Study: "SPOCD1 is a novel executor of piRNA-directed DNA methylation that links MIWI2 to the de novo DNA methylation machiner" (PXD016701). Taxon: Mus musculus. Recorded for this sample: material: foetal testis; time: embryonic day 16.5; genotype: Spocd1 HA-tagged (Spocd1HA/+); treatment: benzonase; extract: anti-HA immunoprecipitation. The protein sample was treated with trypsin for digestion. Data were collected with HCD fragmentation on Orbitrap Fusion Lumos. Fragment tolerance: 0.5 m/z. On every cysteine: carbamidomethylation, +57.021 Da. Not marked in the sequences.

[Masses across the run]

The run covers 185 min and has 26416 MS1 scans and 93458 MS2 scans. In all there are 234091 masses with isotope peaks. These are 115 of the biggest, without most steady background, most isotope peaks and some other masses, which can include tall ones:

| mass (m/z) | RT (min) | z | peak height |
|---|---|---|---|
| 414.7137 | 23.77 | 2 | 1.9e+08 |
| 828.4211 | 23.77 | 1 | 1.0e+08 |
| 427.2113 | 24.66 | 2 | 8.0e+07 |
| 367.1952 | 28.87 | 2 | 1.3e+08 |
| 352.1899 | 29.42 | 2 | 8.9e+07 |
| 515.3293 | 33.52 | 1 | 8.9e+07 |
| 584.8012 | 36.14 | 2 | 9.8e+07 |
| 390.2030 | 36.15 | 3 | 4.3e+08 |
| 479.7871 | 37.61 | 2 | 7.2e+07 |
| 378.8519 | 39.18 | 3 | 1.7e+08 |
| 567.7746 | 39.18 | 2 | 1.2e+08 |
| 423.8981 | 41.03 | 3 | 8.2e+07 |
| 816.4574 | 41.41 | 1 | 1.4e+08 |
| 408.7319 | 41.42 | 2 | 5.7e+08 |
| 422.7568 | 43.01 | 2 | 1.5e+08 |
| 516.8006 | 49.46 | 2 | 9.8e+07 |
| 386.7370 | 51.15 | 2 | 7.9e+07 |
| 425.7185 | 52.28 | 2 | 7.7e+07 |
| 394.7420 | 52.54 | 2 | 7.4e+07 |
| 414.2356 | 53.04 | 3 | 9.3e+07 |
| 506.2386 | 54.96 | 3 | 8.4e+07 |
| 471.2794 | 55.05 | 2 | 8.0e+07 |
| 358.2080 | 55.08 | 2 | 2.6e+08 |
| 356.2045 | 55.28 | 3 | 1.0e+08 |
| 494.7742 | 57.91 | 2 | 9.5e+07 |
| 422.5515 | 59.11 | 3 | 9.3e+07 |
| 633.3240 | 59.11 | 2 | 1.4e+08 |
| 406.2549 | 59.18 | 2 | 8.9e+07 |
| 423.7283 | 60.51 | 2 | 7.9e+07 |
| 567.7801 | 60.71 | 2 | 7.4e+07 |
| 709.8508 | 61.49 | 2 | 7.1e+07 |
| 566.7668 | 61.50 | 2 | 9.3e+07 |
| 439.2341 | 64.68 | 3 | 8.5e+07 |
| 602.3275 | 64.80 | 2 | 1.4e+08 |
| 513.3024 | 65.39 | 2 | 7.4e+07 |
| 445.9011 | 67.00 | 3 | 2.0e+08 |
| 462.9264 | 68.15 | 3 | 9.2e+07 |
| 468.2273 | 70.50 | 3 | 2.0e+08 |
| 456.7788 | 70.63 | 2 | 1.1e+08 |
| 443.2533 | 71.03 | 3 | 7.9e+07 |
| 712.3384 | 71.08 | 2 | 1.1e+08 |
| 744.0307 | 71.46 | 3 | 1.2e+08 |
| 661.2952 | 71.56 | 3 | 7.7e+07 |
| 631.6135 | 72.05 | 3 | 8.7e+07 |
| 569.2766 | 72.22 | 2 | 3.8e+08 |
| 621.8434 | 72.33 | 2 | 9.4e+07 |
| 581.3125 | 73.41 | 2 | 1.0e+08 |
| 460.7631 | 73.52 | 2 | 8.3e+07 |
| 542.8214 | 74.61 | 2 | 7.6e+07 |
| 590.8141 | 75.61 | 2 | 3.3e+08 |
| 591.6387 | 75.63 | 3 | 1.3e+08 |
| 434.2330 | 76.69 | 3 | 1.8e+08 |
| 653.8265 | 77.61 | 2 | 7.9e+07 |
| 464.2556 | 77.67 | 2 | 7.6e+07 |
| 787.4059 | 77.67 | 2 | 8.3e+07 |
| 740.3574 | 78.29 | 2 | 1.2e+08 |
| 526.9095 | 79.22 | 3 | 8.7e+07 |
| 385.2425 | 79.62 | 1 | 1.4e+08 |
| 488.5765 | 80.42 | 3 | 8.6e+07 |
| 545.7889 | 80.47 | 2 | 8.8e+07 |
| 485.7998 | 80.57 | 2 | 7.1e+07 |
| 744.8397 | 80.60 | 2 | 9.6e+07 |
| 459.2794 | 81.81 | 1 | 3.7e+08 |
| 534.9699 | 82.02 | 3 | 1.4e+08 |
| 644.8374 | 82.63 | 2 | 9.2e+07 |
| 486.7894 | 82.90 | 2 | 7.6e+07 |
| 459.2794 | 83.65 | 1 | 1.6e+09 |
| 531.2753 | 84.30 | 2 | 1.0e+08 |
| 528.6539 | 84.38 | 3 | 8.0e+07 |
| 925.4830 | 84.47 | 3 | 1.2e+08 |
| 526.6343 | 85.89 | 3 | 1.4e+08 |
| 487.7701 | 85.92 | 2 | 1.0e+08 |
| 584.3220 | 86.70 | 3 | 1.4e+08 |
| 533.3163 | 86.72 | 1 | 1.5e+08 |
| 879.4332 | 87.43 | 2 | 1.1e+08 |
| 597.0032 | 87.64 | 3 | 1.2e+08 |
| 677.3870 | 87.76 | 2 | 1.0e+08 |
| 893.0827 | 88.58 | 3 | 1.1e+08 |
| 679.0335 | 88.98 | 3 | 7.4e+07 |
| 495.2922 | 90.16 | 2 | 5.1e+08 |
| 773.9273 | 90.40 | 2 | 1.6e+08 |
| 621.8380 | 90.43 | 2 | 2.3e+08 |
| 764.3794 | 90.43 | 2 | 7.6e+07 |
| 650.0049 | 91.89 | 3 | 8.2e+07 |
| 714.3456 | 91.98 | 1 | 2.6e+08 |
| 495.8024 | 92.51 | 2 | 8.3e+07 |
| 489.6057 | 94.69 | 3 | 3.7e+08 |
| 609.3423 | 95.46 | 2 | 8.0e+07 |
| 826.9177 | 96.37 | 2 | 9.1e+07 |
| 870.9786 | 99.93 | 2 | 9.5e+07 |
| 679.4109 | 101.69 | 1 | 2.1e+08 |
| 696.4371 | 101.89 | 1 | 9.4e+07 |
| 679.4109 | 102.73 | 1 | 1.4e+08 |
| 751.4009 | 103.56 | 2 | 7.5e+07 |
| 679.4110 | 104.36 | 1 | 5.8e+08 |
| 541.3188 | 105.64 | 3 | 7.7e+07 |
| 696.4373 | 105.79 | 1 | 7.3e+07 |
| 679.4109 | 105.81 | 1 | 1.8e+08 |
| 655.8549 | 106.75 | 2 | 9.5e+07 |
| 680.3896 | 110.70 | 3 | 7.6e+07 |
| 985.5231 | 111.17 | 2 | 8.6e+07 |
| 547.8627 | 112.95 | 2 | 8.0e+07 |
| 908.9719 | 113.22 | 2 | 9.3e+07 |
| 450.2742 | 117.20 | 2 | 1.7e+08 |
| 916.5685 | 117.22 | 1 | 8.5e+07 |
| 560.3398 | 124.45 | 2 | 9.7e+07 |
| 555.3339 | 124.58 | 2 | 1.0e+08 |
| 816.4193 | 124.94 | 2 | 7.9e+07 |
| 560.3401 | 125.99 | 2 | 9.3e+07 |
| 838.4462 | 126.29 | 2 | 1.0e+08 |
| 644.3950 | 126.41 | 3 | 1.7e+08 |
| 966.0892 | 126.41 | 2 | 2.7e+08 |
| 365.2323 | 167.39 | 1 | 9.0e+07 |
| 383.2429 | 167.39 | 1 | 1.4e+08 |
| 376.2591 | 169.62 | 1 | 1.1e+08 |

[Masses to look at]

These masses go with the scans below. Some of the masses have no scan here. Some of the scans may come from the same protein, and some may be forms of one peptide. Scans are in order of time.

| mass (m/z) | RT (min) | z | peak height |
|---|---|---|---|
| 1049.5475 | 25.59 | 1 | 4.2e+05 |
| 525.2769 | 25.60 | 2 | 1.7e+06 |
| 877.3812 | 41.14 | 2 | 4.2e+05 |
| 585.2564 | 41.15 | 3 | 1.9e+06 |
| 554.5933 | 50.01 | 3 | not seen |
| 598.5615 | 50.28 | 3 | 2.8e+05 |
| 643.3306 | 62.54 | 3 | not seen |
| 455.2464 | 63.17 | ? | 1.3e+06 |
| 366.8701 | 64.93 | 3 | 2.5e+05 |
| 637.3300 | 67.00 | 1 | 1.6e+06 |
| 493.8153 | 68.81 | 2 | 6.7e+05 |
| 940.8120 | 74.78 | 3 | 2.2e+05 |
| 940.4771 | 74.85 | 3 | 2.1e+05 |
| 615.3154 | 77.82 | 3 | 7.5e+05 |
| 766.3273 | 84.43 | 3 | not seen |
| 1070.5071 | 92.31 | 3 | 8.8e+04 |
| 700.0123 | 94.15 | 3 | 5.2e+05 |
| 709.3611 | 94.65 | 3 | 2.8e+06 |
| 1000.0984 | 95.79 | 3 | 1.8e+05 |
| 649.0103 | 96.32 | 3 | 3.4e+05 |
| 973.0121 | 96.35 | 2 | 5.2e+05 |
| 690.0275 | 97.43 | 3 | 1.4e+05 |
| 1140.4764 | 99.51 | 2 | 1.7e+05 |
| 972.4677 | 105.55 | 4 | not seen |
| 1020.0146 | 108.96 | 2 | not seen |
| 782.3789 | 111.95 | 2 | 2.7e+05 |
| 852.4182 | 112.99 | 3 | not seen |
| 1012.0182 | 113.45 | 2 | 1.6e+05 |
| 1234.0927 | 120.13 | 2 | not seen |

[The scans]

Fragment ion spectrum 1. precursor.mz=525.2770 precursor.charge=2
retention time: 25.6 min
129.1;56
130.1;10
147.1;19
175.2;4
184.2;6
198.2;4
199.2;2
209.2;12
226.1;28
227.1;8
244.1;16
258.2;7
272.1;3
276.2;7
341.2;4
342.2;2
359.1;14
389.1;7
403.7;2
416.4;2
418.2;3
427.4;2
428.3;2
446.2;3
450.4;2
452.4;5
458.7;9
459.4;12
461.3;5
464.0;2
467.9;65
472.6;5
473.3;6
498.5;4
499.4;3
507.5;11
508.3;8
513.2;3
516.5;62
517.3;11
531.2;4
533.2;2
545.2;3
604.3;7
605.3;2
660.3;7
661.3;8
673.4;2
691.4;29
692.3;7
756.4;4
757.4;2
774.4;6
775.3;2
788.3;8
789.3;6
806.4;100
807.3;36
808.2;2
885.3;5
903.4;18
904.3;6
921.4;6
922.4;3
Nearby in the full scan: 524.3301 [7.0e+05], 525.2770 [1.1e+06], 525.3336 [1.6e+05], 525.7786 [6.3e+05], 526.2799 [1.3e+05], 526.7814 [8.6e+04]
Ions assigned: 806.4 (y7), 467.9 (y8²⁺), 516.5 (p-H2O²⁺), 129.1 (y1-H2O), 807.3 (y7 13C), 691.4 (y6), 226.1 (b2-H2O), 147.1 (y1), 903.4 (b8), 244.1 (b2), 359.1 (b3), 517.3 (y4), 661.3 (b6), 788.3 (y7-H2O), 692.3 (y6 13C), 276.2 (y2), 604.3 (y5), 389.1 (y3), 258.2 (y2-H2O), 774.4 (b7), 904.3 (b8 13C), 885.3 (b8-H2O), 756.4 (b7-H2O), 341.2 (b3-H2O), 418.2 (a4), 446.2 (b4), 775.3 (b7 13C), 673.4 (y6-H2O), 533.2 (b5), 605.3 (y5 13C), 342.2 (b3-NH3)
What it could be:
1) DKDSSKLEK (high, 99%)
Source protein: Poly [ADP-ribose] polymerase (Parp1, Q921K2)

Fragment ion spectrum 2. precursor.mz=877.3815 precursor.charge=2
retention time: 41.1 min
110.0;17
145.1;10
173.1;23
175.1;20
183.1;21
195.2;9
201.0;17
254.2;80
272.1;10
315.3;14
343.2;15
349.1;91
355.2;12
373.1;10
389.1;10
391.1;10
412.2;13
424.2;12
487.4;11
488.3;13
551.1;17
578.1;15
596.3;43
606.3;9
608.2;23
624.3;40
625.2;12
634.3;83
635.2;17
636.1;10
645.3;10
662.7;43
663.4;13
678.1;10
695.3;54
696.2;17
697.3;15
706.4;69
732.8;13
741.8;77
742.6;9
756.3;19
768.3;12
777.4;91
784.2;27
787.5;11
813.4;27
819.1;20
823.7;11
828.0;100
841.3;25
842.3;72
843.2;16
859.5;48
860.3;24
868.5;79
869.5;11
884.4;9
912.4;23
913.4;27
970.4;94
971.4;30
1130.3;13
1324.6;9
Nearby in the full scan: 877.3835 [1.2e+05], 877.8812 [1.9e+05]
Ions assigned: 828.0 (y17²⁺), 970.4 (y10), 777.4 (y16²⁺), 349.1 (y3), 634.3 (y12²⁺), 254.2 (b3-H2O), 868.5 (p-H2O²⁺), 741.8 (y15²⁺), 842.3 (y8), 706.4 (y14²⁺), 695.3 (y7), 596.3 (a7), 662.7 (y13²⁺), 624.3 (b7), 971.4 (y10 13C), 784.2 (b8), 913.4 (y9), 841.3 (b9), 173.1 (a2), 912.4 (b10), 608.2 (y6), 183.1 (b2-H2O), 175.1 (y1), 756.3 (a8), 696.2 (y7 13C), 551.1 (y5), 110.0 (H immonium), 201.0 (b2), 843.2 (y8 13C), 343.2 (b4), 315.3 (a4), 412.2 (b5-H2O), 1130.3 (y11), 625.2 (b7 13C), 487.4 (b6), 272.1 (b3), 606.3 (b7-H2O), 1324.6 (y13), 884.4 (a10)
What it could be:
1) VTAASGHCGAFSGSDSSR (high, 99%)
Source protein: Constitutive coactivator of PPAR-gamma-like protein 1 (FAM120A, Q6A0A9)

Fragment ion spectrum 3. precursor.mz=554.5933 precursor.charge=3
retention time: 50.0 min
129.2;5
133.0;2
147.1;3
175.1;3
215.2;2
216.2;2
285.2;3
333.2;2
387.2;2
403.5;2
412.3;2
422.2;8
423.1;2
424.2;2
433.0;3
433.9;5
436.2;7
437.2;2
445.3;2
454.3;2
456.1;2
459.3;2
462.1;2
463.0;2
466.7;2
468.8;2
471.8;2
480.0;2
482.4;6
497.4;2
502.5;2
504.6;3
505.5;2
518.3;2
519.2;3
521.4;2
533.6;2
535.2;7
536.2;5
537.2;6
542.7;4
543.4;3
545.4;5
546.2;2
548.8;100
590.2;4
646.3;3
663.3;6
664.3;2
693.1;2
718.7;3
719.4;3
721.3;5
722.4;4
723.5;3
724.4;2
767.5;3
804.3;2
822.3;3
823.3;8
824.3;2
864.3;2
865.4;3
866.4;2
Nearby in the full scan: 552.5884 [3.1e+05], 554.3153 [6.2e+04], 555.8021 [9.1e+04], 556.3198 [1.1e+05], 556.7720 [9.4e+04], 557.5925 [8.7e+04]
Ions assigned: 548.8 (p-H2O³⁺), 422.2 (y3), 823.3 (y6), 535.2 (y4), 436.2 (b4-NH3), 663.3 (y5), 590.2 (b6-NH3), 767.5 (y13²⁺), 175.1 (y1), 646.3 (y5-NH3), 824.3 (y6 13C), 437.2 (b4-NH3 13C), 423.1 (y3 13C)
What it could be:
1) QPARPGMTCQLSCR (high, 99%)
Source protein: Sushi, von Willebrand factor type A, EGF and pentraxin domain-containing protein 1 (Svep1, A2AVA0)

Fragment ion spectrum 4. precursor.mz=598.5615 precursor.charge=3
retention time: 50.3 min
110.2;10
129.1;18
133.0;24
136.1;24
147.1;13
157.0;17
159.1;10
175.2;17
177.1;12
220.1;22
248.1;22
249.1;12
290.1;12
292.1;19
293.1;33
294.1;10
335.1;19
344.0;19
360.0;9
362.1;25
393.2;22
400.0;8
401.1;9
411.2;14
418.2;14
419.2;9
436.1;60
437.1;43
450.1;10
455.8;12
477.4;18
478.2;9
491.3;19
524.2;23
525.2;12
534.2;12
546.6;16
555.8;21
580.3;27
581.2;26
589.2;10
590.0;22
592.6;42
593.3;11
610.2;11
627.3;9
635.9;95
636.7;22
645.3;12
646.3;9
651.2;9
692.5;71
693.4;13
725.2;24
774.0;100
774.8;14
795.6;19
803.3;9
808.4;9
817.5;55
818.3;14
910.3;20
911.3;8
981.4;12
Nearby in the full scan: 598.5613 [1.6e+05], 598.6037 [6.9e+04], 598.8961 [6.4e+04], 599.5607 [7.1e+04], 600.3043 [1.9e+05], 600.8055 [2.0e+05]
Ions assigned: 774.0 (y12²⁺), 635.9 (y10²⁺), 692.5 (y11²⁺), 817.5 (y13²⁺), 725.2 (y5), 133.0 (a1), 136.1 (Y immonium), 524.2 (b4), 393.2 (b3-H2O), 248.1 (b2), 220.1 (a2), 555.8 (y9²⁺), 910.3 (y7), 491.3 (y8²⁺), 175.2 (y1), 411.2 (b3), 981.4 (y8), 290.1 (y2), 455.8 (y7²⁺), 610.2 (y4), 450.1 (y3), 911.3 (y7 13C)
What it could be:
1) CSYLCEAGKDCCDR (high, 99%)
Source protein: Sushi, von Willebrand factor type A, EGF and pentraxin domain-containing protein 1 (Svep1, A2AVA0)

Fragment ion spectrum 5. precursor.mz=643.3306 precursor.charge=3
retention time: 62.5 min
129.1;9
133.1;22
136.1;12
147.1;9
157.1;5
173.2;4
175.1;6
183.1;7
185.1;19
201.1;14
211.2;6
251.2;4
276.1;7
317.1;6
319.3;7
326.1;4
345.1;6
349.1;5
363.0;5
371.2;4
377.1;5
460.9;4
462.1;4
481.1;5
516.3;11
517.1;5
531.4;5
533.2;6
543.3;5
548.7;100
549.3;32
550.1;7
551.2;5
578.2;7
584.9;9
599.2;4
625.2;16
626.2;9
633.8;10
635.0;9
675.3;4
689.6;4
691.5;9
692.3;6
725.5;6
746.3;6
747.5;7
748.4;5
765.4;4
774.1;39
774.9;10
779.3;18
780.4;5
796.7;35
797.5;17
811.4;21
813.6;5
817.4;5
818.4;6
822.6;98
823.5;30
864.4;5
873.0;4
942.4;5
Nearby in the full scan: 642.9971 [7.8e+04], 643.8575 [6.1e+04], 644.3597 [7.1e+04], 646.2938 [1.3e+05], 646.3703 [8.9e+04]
Ions assigned: 548.7 (y16³⁺), 822.6 (y16²⁺), 774.1 (y15²⁺), 549.3 (b6), 185.1 (b2), 516.3 (y15³⁺), 746.3 (y7), 725.5 (y14²⁺), 175.1 (y1), 817.4 (y8), 675.3 (y6)
What it could be:
1) LAVPPASSEEEAAGSKVER via the M+1 peak (high, 99%)
Source protein: Sushi, von Willebrand factor type A, EGF and pentraxin domain-containing protein 1 (Svep1, A2AVA0)

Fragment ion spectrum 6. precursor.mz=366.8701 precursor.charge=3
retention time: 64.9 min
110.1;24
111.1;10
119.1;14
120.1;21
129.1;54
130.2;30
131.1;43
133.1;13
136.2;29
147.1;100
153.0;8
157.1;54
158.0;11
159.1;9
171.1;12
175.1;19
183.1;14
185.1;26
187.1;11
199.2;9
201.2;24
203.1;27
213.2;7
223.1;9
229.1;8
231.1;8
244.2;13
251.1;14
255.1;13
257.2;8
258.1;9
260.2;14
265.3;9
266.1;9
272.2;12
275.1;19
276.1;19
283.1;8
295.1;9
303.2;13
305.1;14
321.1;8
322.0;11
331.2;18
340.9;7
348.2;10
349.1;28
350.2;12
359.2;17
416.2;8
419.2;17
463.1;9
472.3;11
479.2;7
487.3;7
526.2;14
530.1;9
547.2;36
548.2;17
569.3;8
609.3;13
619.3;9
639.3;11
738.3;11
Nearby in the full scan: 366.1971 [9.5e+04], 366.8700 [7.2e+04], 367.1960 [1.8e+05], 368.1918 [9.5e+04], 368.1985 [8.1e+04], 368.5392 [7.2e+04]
Ions assigned: 147.1 (y1), 129.1 (y1-H2O), 131.1 (y2²⁺), 349.1 (a3), 110.1 (H immonium), 419.2 (y7²⁺), 359.2 (y3), 305.1 (y5²⁺ or b5-H2O²⁺), 260.2 (y2), 609.3 (y5 or b5-H2O), 472.3 (y4)
What it could be:
1) TCDIHIVIK (high, 99%)
Source protein: Sushi, von Willebrand factor type A, EGF and pentraxin domain-containing protein 1 (Svep1, A2AVA0)

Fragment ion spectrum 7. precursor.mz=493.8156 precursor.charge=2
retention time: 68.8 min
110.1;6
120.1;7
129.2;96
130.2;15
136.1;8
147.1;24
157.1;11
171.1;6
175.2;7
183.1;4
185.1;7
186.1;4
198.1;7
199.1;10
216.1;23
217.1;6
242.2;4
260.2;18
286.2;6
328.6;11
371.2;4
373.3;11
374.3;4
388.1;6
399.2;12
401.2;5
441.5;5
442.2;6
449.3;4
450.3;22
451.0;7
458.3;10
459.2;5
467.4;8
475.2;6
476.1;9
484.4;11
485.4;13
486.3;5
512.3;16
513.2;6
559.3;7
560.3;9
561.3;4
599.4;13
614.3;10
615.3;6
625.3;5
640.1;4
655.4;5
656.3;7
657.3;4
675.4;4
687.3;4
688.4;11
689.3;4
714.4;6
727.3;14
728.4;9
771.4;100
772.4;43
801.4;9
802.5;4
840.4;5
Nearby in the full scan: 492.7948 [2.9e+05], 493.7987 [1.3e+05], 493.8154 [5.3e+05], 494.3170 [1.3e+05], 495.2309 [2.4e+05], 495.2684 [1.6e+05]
Ions assigned: 771.4 (y7), 129.2 (y1-H2O), 772.4 (y7 13C), 147.1 (y1), 216.1 (b2), 450.3 (y8²⁺), 260.2 (y2), 727.3 (b7), 599.4 (y5), 373.3 (y3), 614.3 (b6), 199.1 (b2-NH3), 198.1 (b2-H2O), 714.4 (y6), 388.1 (b4), 840.4 (b8), 371.2 (b4-NH3), 374.3 (y3 13C)
What it could be:
1) SKGDLLLLK (high, 99%)
Source protein: General transcription factor 3C polypeptide 2 (Gtf3c2, Q8BL74)

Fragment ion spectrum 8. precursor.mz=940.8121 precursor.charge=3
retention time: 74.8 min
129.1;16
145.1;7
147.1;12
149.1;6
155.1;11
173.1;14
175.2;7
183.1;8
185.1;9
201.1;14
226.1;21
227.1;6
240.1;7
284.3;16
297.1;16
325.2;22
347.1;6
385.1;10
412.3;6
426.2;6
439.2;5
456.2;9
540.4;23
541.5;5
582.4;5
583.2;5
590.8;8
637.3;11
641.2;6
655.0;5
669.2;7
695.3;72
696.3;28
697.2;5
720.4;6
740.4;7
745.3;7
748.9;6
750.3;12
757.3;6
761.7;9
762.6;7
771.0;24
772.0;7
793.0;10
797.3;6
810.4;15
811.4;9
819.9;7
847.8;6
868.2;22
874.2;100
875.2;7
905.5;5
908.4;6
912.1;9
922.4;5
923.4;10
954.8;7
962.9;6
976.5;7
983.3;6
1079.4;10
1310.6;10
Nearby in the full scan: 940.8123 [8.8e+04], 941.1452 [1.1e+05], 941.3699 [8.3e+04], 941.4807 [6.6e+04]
Ions assigned: 874.2 (y26³⁺), 695.3 (y7), 696.3 (y7 13C), 540.4 (y11²⁺), 810.4 (y8), 173.1 (a2), 201.1 (b2), 1310.6 (y26²⁺), 1079.4 (y11), 811.4 (y8 13C), 912.1 (y18²⁺), 456.2 (y4), 590.8 (y12²⁺), 183.1 (b2-H2O), 740.4 (b8), 175.2 (y1), 426.2 (b5), 908.4 (y9-NH3), 439.2 (y4-NH3), 655.0 (y13²⁺)
What it could be:
1) VTPGAVSQEQGQSLEKTPGDDPAAPLAR via the M+1 peak (fairly high, 90%)
Source protein: Peroxynitrite isomerase THAP4 (Thap4, Q6P3Z3)

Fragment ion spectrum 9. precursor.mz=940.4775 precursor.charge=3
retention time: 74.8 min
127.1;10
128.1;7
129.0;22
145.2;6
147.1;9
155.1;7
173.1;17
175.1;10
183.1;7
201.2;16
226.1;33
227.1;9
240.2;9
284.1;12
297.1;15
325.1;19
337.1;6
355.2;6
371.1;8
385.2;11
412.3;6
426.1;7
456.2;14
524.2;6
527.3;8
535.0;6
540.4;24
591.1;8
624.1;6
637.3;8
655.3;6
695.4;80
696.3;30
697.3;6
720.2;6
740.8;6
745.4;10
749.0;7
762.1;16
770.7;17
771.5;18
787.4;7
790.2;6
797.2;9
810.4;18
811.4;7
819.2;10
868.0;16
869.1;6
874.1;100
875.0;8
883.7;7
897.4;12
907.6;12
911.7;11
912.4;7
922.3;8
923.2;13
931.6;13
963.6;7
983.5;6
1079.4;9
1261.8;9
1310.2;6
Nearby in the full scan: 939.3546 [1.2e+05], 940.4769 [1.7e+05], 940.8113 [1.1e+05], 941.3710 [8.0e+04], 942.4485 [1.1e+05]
Ions assigned: 874.1 (y26³⁺), 695.4 (y7), 696.3 (y7 13C), 540.4 (y11²⁺), 810.4 (y8), 173.1 (a2), 201.2 (b2), 456.2 (y4), 907.6 (y27³⁺), 175.1 (y1), 819.2 (y16²⁺), 1261.8 (y25²⁺), 1079.4 (y11), 527.3 (y5), 426.1 (b5), 183.1 (b2-H2O), 883.7 (y17²⁺), 912.4 (y18²⁺), 355.2 (b4), 337.1 (b4-H2O), 1310.2 (y26²⁺)
What it could be:
1) VTPGAVSQEQGQSLEKTPGDDPAAPLAR (high, 99%)
Source protein: Peroxynitrite isomerase THAP4 (Thap4, Q6P3Z3)

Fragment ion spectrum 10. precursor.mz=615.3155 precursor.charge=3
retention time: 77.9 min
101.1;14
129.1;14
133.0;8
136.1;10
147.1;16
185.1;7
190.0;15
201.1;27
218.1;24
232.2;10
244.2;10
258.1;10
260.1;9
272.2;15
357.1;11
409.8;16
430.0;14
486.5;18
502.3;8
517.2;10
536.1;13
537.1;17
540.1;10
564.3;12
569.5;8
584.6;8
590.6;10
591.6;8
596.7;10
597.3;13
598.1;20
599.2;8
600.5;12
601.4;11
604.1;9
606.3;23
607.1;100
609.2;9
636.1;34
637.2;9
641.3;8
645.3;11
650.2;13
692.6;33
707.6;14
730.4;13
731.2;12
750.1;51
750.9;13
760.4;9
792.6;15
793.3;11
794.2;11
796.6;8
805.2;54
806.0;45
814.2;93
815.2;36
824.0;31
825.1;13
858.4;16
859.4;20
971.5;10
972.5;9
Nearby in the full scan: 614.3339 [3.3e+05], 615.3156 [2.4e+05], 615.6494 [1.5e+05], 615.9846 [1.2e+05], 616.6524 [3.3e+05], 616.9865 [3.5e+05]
Ions assigned: 814.2 (y14²⁺), 750.1 (y13²⁺), 636.1 (y11²⁺), 692.6 (y12²⁺), 218.1 (b2), 486.5 (y8²⁺), 147.1 (y1), 858.4 (y7), 190.0 (a2), 129.1 (y1-H2O), 730.4 (y6), 536.1 (y9²⁺), 600.5 (y10²⁺), 645.3 (b6), 793.3 (b14²⁺), 971.5 (y8), 260.1 (y2), 502.3 (y4)
What it could be:
1) GCQDLAEVLKNNQNLK (high, 99%)
Source protein: NACHT, LRR and PYD domains-containing protein 4F (Nlrp4f, Q66X05)

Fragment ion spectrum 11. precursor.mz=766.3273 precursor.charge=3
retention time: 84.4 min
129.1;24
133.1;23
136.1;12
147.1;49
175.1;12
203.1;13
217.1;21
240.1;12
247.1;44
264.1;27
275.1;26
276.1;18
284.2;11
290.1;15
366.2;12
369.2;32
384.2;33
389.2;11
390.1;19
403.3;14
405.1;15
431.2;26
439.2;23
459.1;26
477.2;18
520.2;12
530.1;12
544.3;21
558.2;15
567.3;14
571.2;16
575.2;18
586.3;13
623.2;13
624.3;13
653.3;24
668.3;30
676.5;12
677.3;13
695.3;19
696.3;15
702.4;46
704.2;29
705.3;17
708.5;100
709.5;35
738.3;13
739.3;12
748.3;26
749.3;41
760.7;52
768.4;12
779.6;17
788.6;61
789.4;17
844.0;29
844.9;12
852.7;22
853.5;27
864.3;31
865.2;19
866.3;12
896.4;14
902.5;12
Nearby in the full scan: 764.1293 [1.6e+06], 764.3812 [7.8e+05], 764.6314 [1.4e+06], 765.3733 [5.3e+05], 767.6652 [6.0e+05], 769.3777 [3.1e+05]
Ions assigned: 708.5 (y11²⁺), 788.6 (y12²⁺), 760.7 (p-H2O³⁺), 147.1 (y1), 384.2 (y6²⁺), 864.3 (b7-H2O), 668.3 (y5), 704.2 (b6-H2O), 264.1 (a2), 129.1 (y1-H2O), 439.2 (y3), 865.2 (b7-H2O 13C), 390.1 (b3-NH3), 575.2 (b5-H2O), 477.2 (b4-NH3), 705.3 (b6-H2O 13C), 896.4 (y7), 567.3 (y4), 586.3 (y9²⁺), 902.5 (y14²⁺), 136.1 (Y immonium), 389.2 (b3-H2O)
What it could be:
1) QYDSVECPFCDEVTKYEK (high, 99%)
Source protein: Cyclin-dependent kinase 9 (Cdk9, Q99J95)

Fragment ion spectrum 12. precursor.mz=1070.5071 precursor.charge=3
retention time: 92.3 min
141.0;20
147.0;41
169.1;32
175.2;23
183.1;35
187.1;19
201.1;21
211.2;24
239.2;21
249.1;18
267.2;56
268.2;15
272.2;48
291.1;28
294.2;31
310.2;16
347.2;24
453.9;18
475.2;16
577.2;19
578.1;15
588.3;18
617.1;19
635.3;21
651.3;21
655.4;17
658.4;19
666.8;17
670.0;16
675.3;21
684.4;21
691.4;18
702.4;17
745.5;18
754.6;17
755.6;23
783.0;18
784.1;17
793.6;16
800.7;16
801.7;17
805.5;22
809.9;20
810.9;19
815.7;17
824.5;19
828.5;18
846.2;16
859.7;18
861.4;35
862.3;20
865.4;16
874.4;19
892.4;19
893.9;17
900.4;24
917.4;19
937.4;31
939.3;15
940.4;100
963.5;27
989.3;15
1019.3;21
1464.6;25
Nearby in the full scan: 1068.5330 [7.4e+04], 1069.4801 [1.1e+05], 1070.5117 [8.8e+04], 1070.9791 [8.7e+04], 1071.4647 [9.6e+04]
Ions assigned: 940.4 (y19²⁺), 147.0 (y1), 861.4 (b16²⁺), 291.1 (y3), 900.4 (y9-NH3), 684.4 (y6-H2O), 917.4 (y9), 702.4 (y6), 793.6 (y16²⁺)
What it could be:
1) LRPSCEAISCGVPPVPENGGVDGSAFTYGSK via the M+1 peak (low, 55%)
Source protein: Sushi, von Willebrand factor type A, EGF and pentraxin domain-containing protein 1 (Svep1, A2AVA0), if the peptide is right

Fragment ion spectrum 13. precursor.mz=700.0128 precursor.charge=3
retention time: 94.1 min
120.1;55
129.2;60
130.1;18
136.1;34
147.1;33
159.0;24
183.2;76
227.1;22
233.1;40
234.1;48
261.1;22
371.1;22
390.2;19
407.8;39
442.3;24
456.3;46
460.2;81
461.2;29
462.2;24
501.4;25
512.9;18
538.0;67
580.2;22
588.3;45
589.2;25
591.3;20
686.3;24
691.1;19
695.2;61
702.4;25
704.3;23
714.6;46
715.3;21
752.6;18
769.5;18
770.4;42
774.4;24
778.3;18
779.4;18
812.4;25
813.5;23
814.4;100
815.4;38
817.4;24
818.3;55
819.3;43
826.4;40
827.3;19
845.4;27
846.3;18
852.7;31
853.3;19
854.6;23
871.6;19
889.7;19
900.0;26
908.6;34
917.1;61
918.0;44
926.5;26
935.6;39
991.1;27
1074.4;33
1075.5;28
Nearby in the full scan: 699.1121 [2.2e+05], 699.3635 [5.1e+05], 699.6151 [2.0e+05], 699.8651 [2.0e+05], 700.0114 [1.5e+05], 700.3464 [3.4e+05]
Ions assigned: 814.4 (b8), 538.0 (y9²⁺), 456.3 (b9²⁺), 407.8 (b8²⁺), 815.4 (b8 13C), 1074.4 (y9), 1075.5 (y9 13C), 817.4 (y7), 686.3 (b7), 854.6 (b16-H2O²⁺), 704.3 (y6), 591.3 (y5), 512.9 (b10²⁺)
What it could be:
1) GSHM[Oxidation]GTVQPIPCLLSMPTR (fairly high, 90%)
Source protein: Constitutive coactivator of PPAR-gamma-like protein 1 (FAM120A, Q6A0A9)

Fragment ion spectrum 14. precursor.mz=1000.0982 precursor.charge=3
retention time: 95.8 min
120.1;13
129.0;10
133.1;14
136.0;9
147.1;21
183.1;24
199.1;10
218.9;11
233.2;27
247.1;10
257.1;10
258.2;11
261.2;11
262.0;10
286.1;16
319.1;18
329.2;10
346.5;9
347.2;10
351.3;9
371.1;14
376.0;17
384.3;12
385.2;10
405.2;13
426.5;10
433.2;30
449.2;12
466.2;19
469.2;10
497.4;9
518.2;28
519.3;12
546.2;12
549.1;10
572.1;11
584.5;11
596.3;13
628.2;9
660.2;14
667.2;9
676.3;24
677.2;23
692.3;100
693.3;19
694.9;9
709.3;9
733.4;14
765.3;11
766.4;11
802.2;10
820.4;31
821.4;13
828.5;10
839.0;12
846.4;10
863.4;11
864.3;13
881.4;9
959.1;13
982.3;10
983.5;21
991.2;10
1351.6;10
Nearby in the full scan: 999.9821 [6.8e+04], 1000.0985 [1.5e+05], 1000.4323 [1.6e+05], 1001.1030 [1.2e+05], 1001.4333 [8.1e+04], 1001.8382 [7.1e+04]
Ions assigned: 692.3 (y6), 820.4 (y7), 433.2 (b4-NH3), 676.3 (y12²⁺), 983.5 (y8), 466.2 (y4), 319.1 (y3), 864.3 (y15²⁺ or b9-NH3), 821.4 (y7 13C), 120.1 (F immonium), 449.2 (y4-NH3), 1351.6 (y12), 136.0 (Y immonium), 881.4 (b9)
What it could be:
1) QGTYSSSGLETCESCPLGTYQPEFGSR (fairly high, 90%)
Source protein: Sushi, von Willebrand factor type A, EGF and pentraxin domain-containing protein 1 (Svep1, A2AVA0)

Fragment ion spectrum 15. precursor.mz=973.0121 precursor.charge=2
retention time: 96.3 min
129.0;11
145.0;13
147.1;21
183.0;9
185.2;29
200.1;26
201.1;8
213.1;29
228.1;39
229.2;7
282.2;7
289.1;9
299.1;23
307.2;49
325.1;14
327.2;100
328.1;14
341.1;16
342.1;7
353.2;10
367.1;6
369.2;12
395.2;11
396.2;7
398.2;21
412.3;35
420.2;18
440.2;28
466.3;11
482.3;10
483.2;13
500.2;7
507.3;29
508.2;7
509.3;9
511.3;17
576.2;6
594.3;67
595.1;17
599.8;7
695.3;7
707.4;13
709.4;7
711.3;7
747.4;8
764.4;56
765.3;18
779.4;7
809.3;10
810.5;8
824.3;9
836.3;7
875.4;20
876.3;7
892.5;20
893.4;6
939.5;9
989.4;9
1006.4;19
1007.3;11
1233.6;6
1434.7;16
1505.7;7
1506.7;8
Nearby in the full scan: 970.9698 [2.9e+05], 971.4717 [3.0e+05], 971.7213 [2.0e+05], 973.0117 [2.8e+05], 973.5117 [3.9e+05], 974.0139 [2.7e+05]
Ions assigned: 327.2 (b3), 594.3 (y5), 764.4 (y7), 307.2 (y2), 412.3 (a4), 213.1 (b2), 507.3 (y4), 185.2 (a2), 440.2 (b4), 299.1 (a3), 147.1 (y1), 892.5 (y8), 875.4 (y8-NH3), 1006.4 (y9), 420.2 (y3), 765.3 (y7 13C), 595.1 (y5 13C), 511.3 (b5), 1434.7 (y13), 483.2 (a5), 707.4 (y6), 1007.3 (y9 13C), 129.0 (y1-H2O), 809.3 (b8-NH3), 939.5 (b9), 289.1 (y2-H2O), 989.4 (y9-NH3), 747.4 (y7-NH3), 1506.7 (y14 13C), 695.3 (b7-NH3), 876.3 (y8-NH3 13C), 1505.7 (y14), 508.2 (y4 13C), 576.2 (y5-H2O), 1233.6 (y11), 893.4 (y8 13C)
What it could be:
1) VLNLASNNLNQGISSLCK (high, 99%)
Source protein: NACHT, LRR and PYD domains-containing protein 4F (Nlrp4f, Q66X05)

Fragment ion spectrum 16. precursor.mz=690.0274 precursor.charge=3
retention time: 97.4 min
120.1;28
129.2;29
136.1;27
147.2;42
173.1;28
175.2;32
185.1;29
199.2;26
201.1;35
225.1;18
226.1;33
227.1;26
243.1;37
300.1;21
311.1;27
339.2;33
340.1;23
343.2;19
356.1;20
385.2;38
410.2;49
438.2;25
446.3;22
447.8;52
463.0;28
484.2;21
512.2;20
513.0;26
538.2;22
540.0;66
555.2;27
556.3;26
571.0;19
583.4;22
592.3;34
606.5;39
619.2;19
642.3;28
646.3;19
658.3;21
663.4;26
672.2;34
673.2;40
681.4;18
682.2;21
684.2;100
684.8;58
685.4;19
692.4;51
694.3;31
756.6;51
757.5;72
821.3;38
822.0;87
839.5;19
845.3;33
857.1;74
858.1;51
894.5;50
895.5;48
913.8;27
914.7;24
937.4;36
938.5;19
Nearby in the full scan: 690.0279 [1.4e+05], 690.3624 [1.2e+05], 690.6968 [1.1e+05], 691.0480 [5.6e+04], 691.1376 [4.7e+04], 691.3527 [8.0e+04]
Ions assigned: 684.2 (p-H2O³⁺), 857.1 (y16²⁺), 894.5 (y8), 606.5 (y11²⁺), 821.3 (y15²⁺), 385.2 (y3), 243.1 (b2), 175.2 (y1), 913.8 (y17²⁺), 555.2 (y5), 538.2 (b5-H2O or y5-NH3), 484.2 (y4), 356.1 (b3), 571.0 (y10²⁺), 225.1 (b2-H2O)
What it could be:
1) QNLAEMGLAMDPNKAVPLR (high, 99%)
Source protein: Nucleolar protein 16 (Nop16, Q9CPT5)

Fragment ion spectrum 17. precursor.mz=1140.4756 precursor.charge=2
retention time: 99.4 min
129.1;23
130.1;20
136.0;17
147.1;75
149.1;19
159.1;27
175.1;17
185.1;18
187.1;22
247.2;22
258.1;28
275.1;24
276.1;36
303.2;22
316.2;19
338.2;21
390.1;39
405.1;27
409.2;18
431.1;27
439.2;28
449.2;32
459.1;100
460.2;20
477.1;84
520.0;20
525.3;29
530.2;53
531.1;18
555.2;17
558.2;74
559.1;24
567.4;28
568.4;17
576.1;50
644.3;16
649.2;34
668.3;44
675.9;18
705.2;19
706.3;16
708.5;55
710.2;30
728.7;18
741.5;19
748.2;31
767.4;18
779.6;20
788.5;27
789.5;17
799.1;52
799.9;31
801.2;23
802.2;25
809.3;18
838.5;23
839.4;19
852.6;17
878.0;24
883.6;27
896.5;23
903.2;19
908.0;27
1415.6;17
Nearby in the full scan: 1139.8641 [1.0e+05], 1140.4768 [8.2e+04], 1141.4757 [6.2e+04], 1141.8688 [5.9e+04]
Compared with scan 11, this peptide measures about 17.02 Da lighter. The peaks in common include that scan's y1, y3, y4, y5, y7, y11²⁺ and y12²⁺.
Ions assigned: 459.1 (b4-H2O), 477.1 (b4), 147.1 (y1), 558.2 (b5-H2O), 708.5 (y11²⁺), 576.1 (b5), 668.3 (y5), 390.1 (b3), 276.1 (y2), 449.2 (a4), 439.2 (y3), 258.1 (y2-H2O or b2-NH3), 567.4 (y4), 788.5 (y12²⁺), 275.1 (b2), 559.1 (b5-H2O 13C), 129.1 (y1-H2O), 896.5 (y7), 247.2 (a2), 705.2 (b6), 767.4 (y6), 136.0 (Y immonium), 1415.6 (y11)
What it could be:
1) [Gln->pyro-Glu]-QYDSVECPFCDEVTKYEK (high, 99%)
Source protein: Cyclin-dependent kinase 9 (Cdk9, Q99J95)

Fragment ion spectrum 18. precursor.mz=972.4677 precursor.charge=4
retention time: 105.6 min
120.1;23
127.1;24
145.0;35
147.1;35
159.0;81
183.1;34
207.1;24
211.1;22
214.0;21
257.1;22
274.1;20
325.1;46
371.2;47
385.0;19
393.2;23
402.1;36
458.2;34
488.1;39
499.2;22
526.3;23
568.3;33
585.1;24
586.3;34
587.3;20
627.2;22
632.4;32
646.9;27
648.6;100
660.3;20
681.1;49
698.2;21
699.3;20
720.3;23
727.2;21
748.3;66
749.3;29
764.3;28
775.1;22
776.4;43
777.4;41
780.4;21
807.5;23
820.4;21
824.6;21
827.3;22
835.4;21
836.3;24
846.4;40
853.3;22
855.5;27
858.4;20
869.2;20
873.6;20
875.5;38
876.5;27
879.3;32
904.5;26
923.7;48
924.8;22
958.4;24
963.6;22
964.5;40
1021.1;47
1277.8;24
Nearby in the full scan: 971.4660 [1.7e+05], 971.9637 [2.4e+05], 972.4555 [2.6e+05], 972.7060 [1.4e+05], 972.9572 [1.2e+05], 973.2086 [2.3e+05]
Ions assigned: 648.6 (y19³⁺), 159.0 (W immonium), 923.7 (y18²⁺), 371.2 (b3), 846.4 (b7), 964.5 (y8), 147.1 (y1), 458.2 (b4), 586.3 (b5), 764.3 (y6), 646.9 (y12²⁺), 1277.8 (y25²⁺), 526.3 (y4), 627.2 (y5), 775.1 (y15²⁺), 835.4 (y7), 824.6 (y16²⁺)
What it could be:
1) AIWSQPYPTCEPLSCGPPPTVANAVATGEAHTYESK (fairly high, 90%)
Source protein: Sushi, von Willebrand factor type A, EGF and pentraxin domain-containing protein 1 (Svep1, A2AVA0)

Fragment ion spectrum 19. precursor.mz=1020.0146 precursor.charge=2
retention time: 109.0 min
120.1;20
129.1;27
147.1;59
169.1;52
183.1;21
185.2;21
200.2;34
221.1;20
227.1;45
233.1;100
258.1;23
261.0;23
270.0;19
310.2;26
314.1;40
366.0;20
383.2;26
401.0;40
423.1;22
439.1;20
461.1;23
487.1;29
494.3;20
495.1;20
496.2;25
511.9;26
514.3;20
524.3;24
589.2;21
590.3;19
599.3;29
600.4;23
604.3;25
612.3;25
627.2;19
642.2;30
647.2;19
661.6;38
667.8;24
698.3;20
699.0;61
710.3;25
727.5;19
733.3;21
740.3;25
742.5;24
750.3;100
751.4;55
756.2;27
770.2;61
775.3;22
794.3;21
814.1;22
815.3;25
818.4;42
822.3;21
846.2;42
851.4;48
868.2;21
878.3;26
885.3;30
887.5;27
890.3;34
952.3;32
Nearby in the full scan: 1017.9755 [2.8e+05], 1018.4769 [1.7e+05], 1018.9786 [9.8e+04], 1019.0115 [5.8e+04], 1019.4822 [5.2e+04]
Ions assigned: 233.1 (a2), 750.3 (y6), 147.1 (y1), 751.4 (y6 13C), 851.4 (y7), 952.3 (y8), 487.1 (b4), 756.2 (b7-H2O), 887.5 (b8), 129.1 (y1-H2O), 524.3 (y4), 258.1 (y2-H2O), 261.0 (b2), 423.1 (y3), 733.3 (y6-NH3 or y13²⁺), 120.1 (F immonium)
What it could be:
1) M[Oxidation]LPESSLLLSTTPETFEK (high, 99%)
Source protein: NACHT, LRR and PYD domains-containing protein 4F (Nlrp4f, Q66X05)

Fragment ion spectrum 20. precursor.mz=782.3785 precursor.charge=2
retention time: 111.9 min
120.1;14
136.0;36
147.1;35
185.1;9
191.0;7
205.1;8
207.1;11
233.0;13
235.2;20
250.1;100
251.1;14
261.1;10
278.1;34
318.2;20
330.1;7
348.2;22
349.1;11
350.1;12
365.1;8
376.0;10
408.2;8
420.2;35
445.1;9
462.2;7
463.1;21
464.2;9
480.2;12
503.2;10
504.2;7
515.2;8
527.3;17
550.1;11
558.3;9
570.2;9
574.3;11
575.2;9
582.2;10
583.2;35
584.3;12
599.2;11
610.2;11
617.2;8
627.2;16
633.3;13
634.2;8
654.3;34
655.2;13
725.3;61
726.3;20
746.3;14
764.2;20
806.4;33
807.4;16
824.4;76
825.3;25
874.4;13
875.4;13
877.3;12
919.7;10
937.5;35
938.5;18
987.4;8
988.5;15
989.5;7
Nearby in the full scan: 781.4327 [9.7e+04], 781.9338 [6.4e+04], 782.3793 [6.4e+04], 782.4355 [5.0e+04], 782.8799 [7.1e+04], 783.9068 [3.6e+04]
Ions assigned: 250.1 (a2), 824.4 (y7), 725.3 (y6), 136.0 (Y immonium), 583.2 (y4), 147.1 (y1), 937.5 (y8), 420.2 (y3), 278.1 (b2), 654.3 (y5), 825.3 (y7 13C), 348.2 (b3-NH3), 463.1 (b4-NH3), 726.3 (y6 13C), 938.5 (y8 13C), 627.2 (b5), 120.1 (F immonium), 655.2 (y5 13C), 584.3 (y4 13C), 480.2 (b4), 599.2 (a5), 610.2 (b5-NH3), 261.1 (b2-NH3), 464.2 (b4-NH3 13C), 365.1 (b3), 462.2 (b4-H2O)
What it could be:
1) NYSDFIVAAYCLK (high, 99%)
Source protein: NACHT, LRR and PYD domains-containing protein 4F (Nlrp4f, Q66X05)

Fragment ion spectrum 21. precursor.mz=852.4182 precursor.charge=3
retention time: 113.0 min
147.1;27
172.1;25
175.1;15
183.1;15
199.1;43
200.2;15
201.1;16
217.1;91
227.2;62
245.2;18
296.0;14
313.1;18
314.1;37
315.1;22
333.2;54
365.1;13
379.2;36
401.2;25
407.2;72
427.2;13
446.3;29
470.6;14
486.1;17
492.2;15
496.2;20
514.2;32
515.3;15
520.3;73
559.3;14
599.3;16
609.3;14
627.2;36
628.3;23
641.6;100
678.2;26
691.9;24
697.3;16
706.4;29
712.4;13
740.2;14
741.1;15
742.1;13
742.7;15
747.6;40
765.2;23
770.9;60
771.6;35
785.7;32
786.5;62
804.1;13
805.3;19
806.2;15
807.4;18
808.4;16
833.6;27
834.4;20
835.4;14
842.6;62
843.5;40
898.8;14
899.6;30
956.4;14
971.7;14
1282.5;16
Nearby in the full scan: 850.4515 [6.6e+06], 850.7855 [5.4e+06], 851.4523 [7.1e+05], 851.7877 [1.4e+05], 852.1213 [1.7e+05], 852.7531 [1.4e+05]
Ions assigned: 641.6 (y10²⁺), 217.1 (a2), 842.6 (y14²⁺), 227.2 (b2-H2O), 770.9 (y20³⁺), 314.1 (a3), 627.2 (b6-H2O), 785.7 (y13²⁺), 833.6 (y14-H2O²⁺), 678.2 (y5), 401.2 (y3-H2O), 691.9 (y11²⁺), 245.2 (b2), 807.4 (y6), 175.1 (y1), 742.7 (y12²⁺), 898.8 (y15²⁺)
What it could be:
1) MLPESSLLLSTTPETFEKMEDR via the M+1 peak (fairly high, 90%)
Source protein: NACHT, LRR and PYD domains-containing protein 4F (Nlrp4f, Q66X05)

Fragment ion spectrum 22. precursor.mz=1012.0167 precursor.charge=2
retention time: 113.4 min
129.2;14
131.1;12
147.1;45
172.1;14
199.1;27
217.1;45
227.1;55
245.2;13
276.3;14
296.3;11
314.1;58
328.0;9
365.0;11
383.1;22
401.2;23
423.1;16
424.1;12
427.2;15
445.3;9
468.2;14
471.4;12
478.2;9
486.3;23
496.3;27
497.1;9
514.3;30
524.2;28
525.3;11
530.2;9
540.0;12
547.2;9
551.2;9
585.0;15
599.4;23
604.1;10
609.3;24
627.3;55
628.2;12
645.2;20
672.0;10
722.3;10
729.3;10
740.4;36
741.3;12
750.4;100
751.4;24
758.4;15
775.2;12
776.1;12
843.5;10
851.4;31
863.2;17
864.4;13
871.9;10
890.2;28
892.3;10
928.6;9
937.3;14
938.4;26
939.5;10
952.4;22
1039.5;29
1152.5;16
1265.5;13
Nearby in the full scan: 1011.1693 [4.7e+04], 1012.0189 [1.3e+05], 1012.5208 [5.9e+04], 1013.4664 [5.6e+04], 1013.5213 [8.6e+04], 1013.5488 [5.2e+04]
Relative to scan 19, this peptide measures about 16.00 Da lighter. Recurring here: scan 19's y1, y3, y4, y6, y7 and y8. Moved by the same mass: that scan's b2 to 245.2.
Ions assigned: 750.4 (y6), 314.1 (a3), 227.1 (b2-H2O), 627.3 (b6-H2O), 217.1 (a2), 147.1 (y1), 740.4 (b7-H2O), 851.4 (y7), 1039.5 (y9), 890.2 (y16²⁺), 524.2 (y4), 751.4 (y6 13C), 952.4 (y8), 645.2 (b6), 423.1 (y3), 1152.5 (y10), 758.4 (b7), 1265.5 (y11), 245.2 (b2), 741.3 (b7-H2O 13C), 628.2 (b6-H2O 13C), 525.3 (y4 13C), 843.5 (a8), 530.2 (a5)
What it could be:
1) MLPESSLLLSTTPETFEK (high, 99%)
Source protein: NACHT, LRR and PYD domains-containing protein 4F (Nlrp4f, Q66X05)

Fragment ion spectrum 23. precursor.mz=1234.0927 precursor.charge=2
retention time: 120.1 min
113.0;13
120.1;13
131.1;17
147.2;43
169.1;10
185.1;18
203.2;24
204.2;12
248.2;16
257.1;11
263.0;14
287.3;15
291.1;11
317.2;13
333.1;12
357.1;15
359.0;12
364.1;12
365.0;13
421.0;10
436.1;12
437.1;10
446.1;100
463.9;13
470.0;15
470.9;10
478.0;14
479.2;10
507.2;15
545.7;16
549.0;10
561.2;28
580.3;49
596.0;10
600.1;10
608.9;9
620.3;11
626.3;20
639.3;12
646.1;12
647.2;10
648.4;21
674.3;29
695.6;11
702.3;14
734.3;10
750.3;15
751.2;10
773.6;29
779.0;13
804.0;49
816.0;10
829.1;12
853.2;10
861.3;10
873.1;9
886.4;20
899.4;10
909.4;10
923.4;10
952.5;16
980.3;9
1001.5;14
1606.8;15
Ions assigned: 446.1 (y4), 147.2 (y1), 773.6 (y7), 674.3 (y6), 561.2 (y5), 648.4 (b6), 886.4 (y8), 185.1 (b2), 952.5 (a9), 248.2 (y2), 120.1 (F immonium), 620.3 (a6), 549.0 (b5), 909.4 (b8), 980.3 (b9)
What it could be:
1) ALFCGVTCALDSDGNLVLDPTTK (high, 99%)
Source protein: Exosome complex component RRP46 (Exosc5, Q9CRA8)

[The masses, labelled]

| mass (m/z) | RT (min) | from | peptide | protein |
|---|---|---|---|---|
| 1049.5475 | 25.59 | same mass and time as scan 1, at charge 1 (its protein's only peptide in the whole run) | DKDSSKLEK | Parp1 (rests on one peptide) |
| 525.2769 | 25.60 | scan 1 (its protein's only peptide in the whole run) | DKDSSKLEK | Parp1 (rests on one peptide) |
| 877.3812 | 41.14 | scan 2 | VTAASGHCGAFSGSDSSR | FAM120A |
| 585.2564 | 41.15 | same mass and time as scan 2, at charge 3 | VTAASGHCGAFSGSDSSR | FAM120A |
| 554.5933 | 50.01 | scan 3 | QPARPGMTCQLSCR | Svep1 |
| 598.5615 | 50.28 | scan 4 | CSYLCEAGKDCCDR | Svep1 |
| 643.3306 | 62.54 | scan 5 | LAVPPASSEEEAAGSKVER via the M+1 peak | Svep1 |
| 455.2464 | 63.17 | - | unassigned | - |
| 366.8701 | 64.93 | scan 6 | TCDIHIVIK | Svep1 |
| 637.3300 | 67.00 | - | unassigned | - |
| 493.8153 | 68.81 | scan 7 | SKGDLLLLK | Gtf3c2 |
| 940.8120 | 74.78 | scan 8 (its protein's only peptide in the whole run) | VTPGAVSQEQGQSLEKTPGDDPAAPLAR via the M+1 peak | Thap4 (rests on one peptide) |
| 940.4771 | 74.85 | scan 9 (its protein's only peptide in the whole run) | VTPGAVSQEQGQSLEKTPGDDPAAPLAR | Thap4 (rests on one peptide) |
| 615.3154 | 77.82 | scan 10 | GCQDLAEVLKNNQNLK | Nlrp4f |
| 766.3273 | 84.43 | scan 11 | QYDSVECPFCDEVTKYEK | Cdk9 |
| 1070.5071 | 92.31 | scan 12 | LRPSCEAISCGVPPVPENGGVDGSAFTYGSK via the M+1 peak (uncertain) | Svep1, if the peptide is right |
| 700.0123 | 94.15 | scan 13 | GSHM[Oxidation]GTVQPIPCLLSMPTR | FAM120A |
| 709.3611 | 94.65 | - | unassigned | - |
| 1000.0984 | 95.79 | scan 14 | QGTYSSSGLETCESCPLGTYQPEFGSR | Svep1 |
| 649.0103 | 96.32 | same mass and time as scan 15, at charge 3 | VLNLASNNLNQGISSLCK | Nlrp4f |
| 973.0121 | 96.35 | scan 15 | VLNLASNNLNQGISSLCK | Nlrp4f |
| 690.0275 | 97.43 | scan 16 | QNLAEMGLAMDPNKAVPLR | Nop16 |
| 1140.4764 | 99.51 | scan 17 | [Gln->pyro-Glu]-QYDSVECPFCDEVTKYEK | Cdk9 |
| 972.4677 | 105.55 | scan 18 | AIWSQPYPTCEPLSCGPPPTVANAVATGEAHTYESK | Svep1 |
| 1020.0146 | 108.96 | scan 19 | M[Oxidation]LPESSLLLSTTPETFEK | Nlrp4f |
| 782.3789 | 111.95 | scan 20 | NYSDFIVAAYCLK | Nlrp4f |
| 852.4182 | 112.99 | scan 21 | MLPESSLLLSTTPETFEKMEDR via the M+1 peak | Nlrp4f |
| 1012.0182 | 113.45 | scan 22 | MLPESSLLLSTTPETFEK | Nlrp4f |
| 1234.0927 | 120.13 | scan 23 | ALFCGVTCALDSDGNLVLDPTTK | Exosc5 |

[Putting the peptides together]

- Scans 2 and 13: 2 peptides of Constitutive coactivator of PPAR-gamma-like protein 1 (FAM120A, Q6A0A9). These scans cover residues 518-536 and 910-927 of its 1112 residues.
- Scans 3, 4, 5, 6, 14 and 18: 6 peptides of Sushi, von Willebrand factor type A, EGF and pentraxin domain-containing protein 1 (Svep1, A2AVA0). These scans cover residues 46-64, 278-291, 518-531, 715-723, 1057-1083 and 3104-3139 of its 3567 residues. Scan 12 may belong here too.
- Scans 10, 15, 19, 20, 21 and 22: 5 peptides of NACHT, LRR and PYD domains-containing protein 4F (Nlrp4f, Q66X05). These scans cover residues 267-288, 579-591, 748-765 and 801-816 of its 959 residues.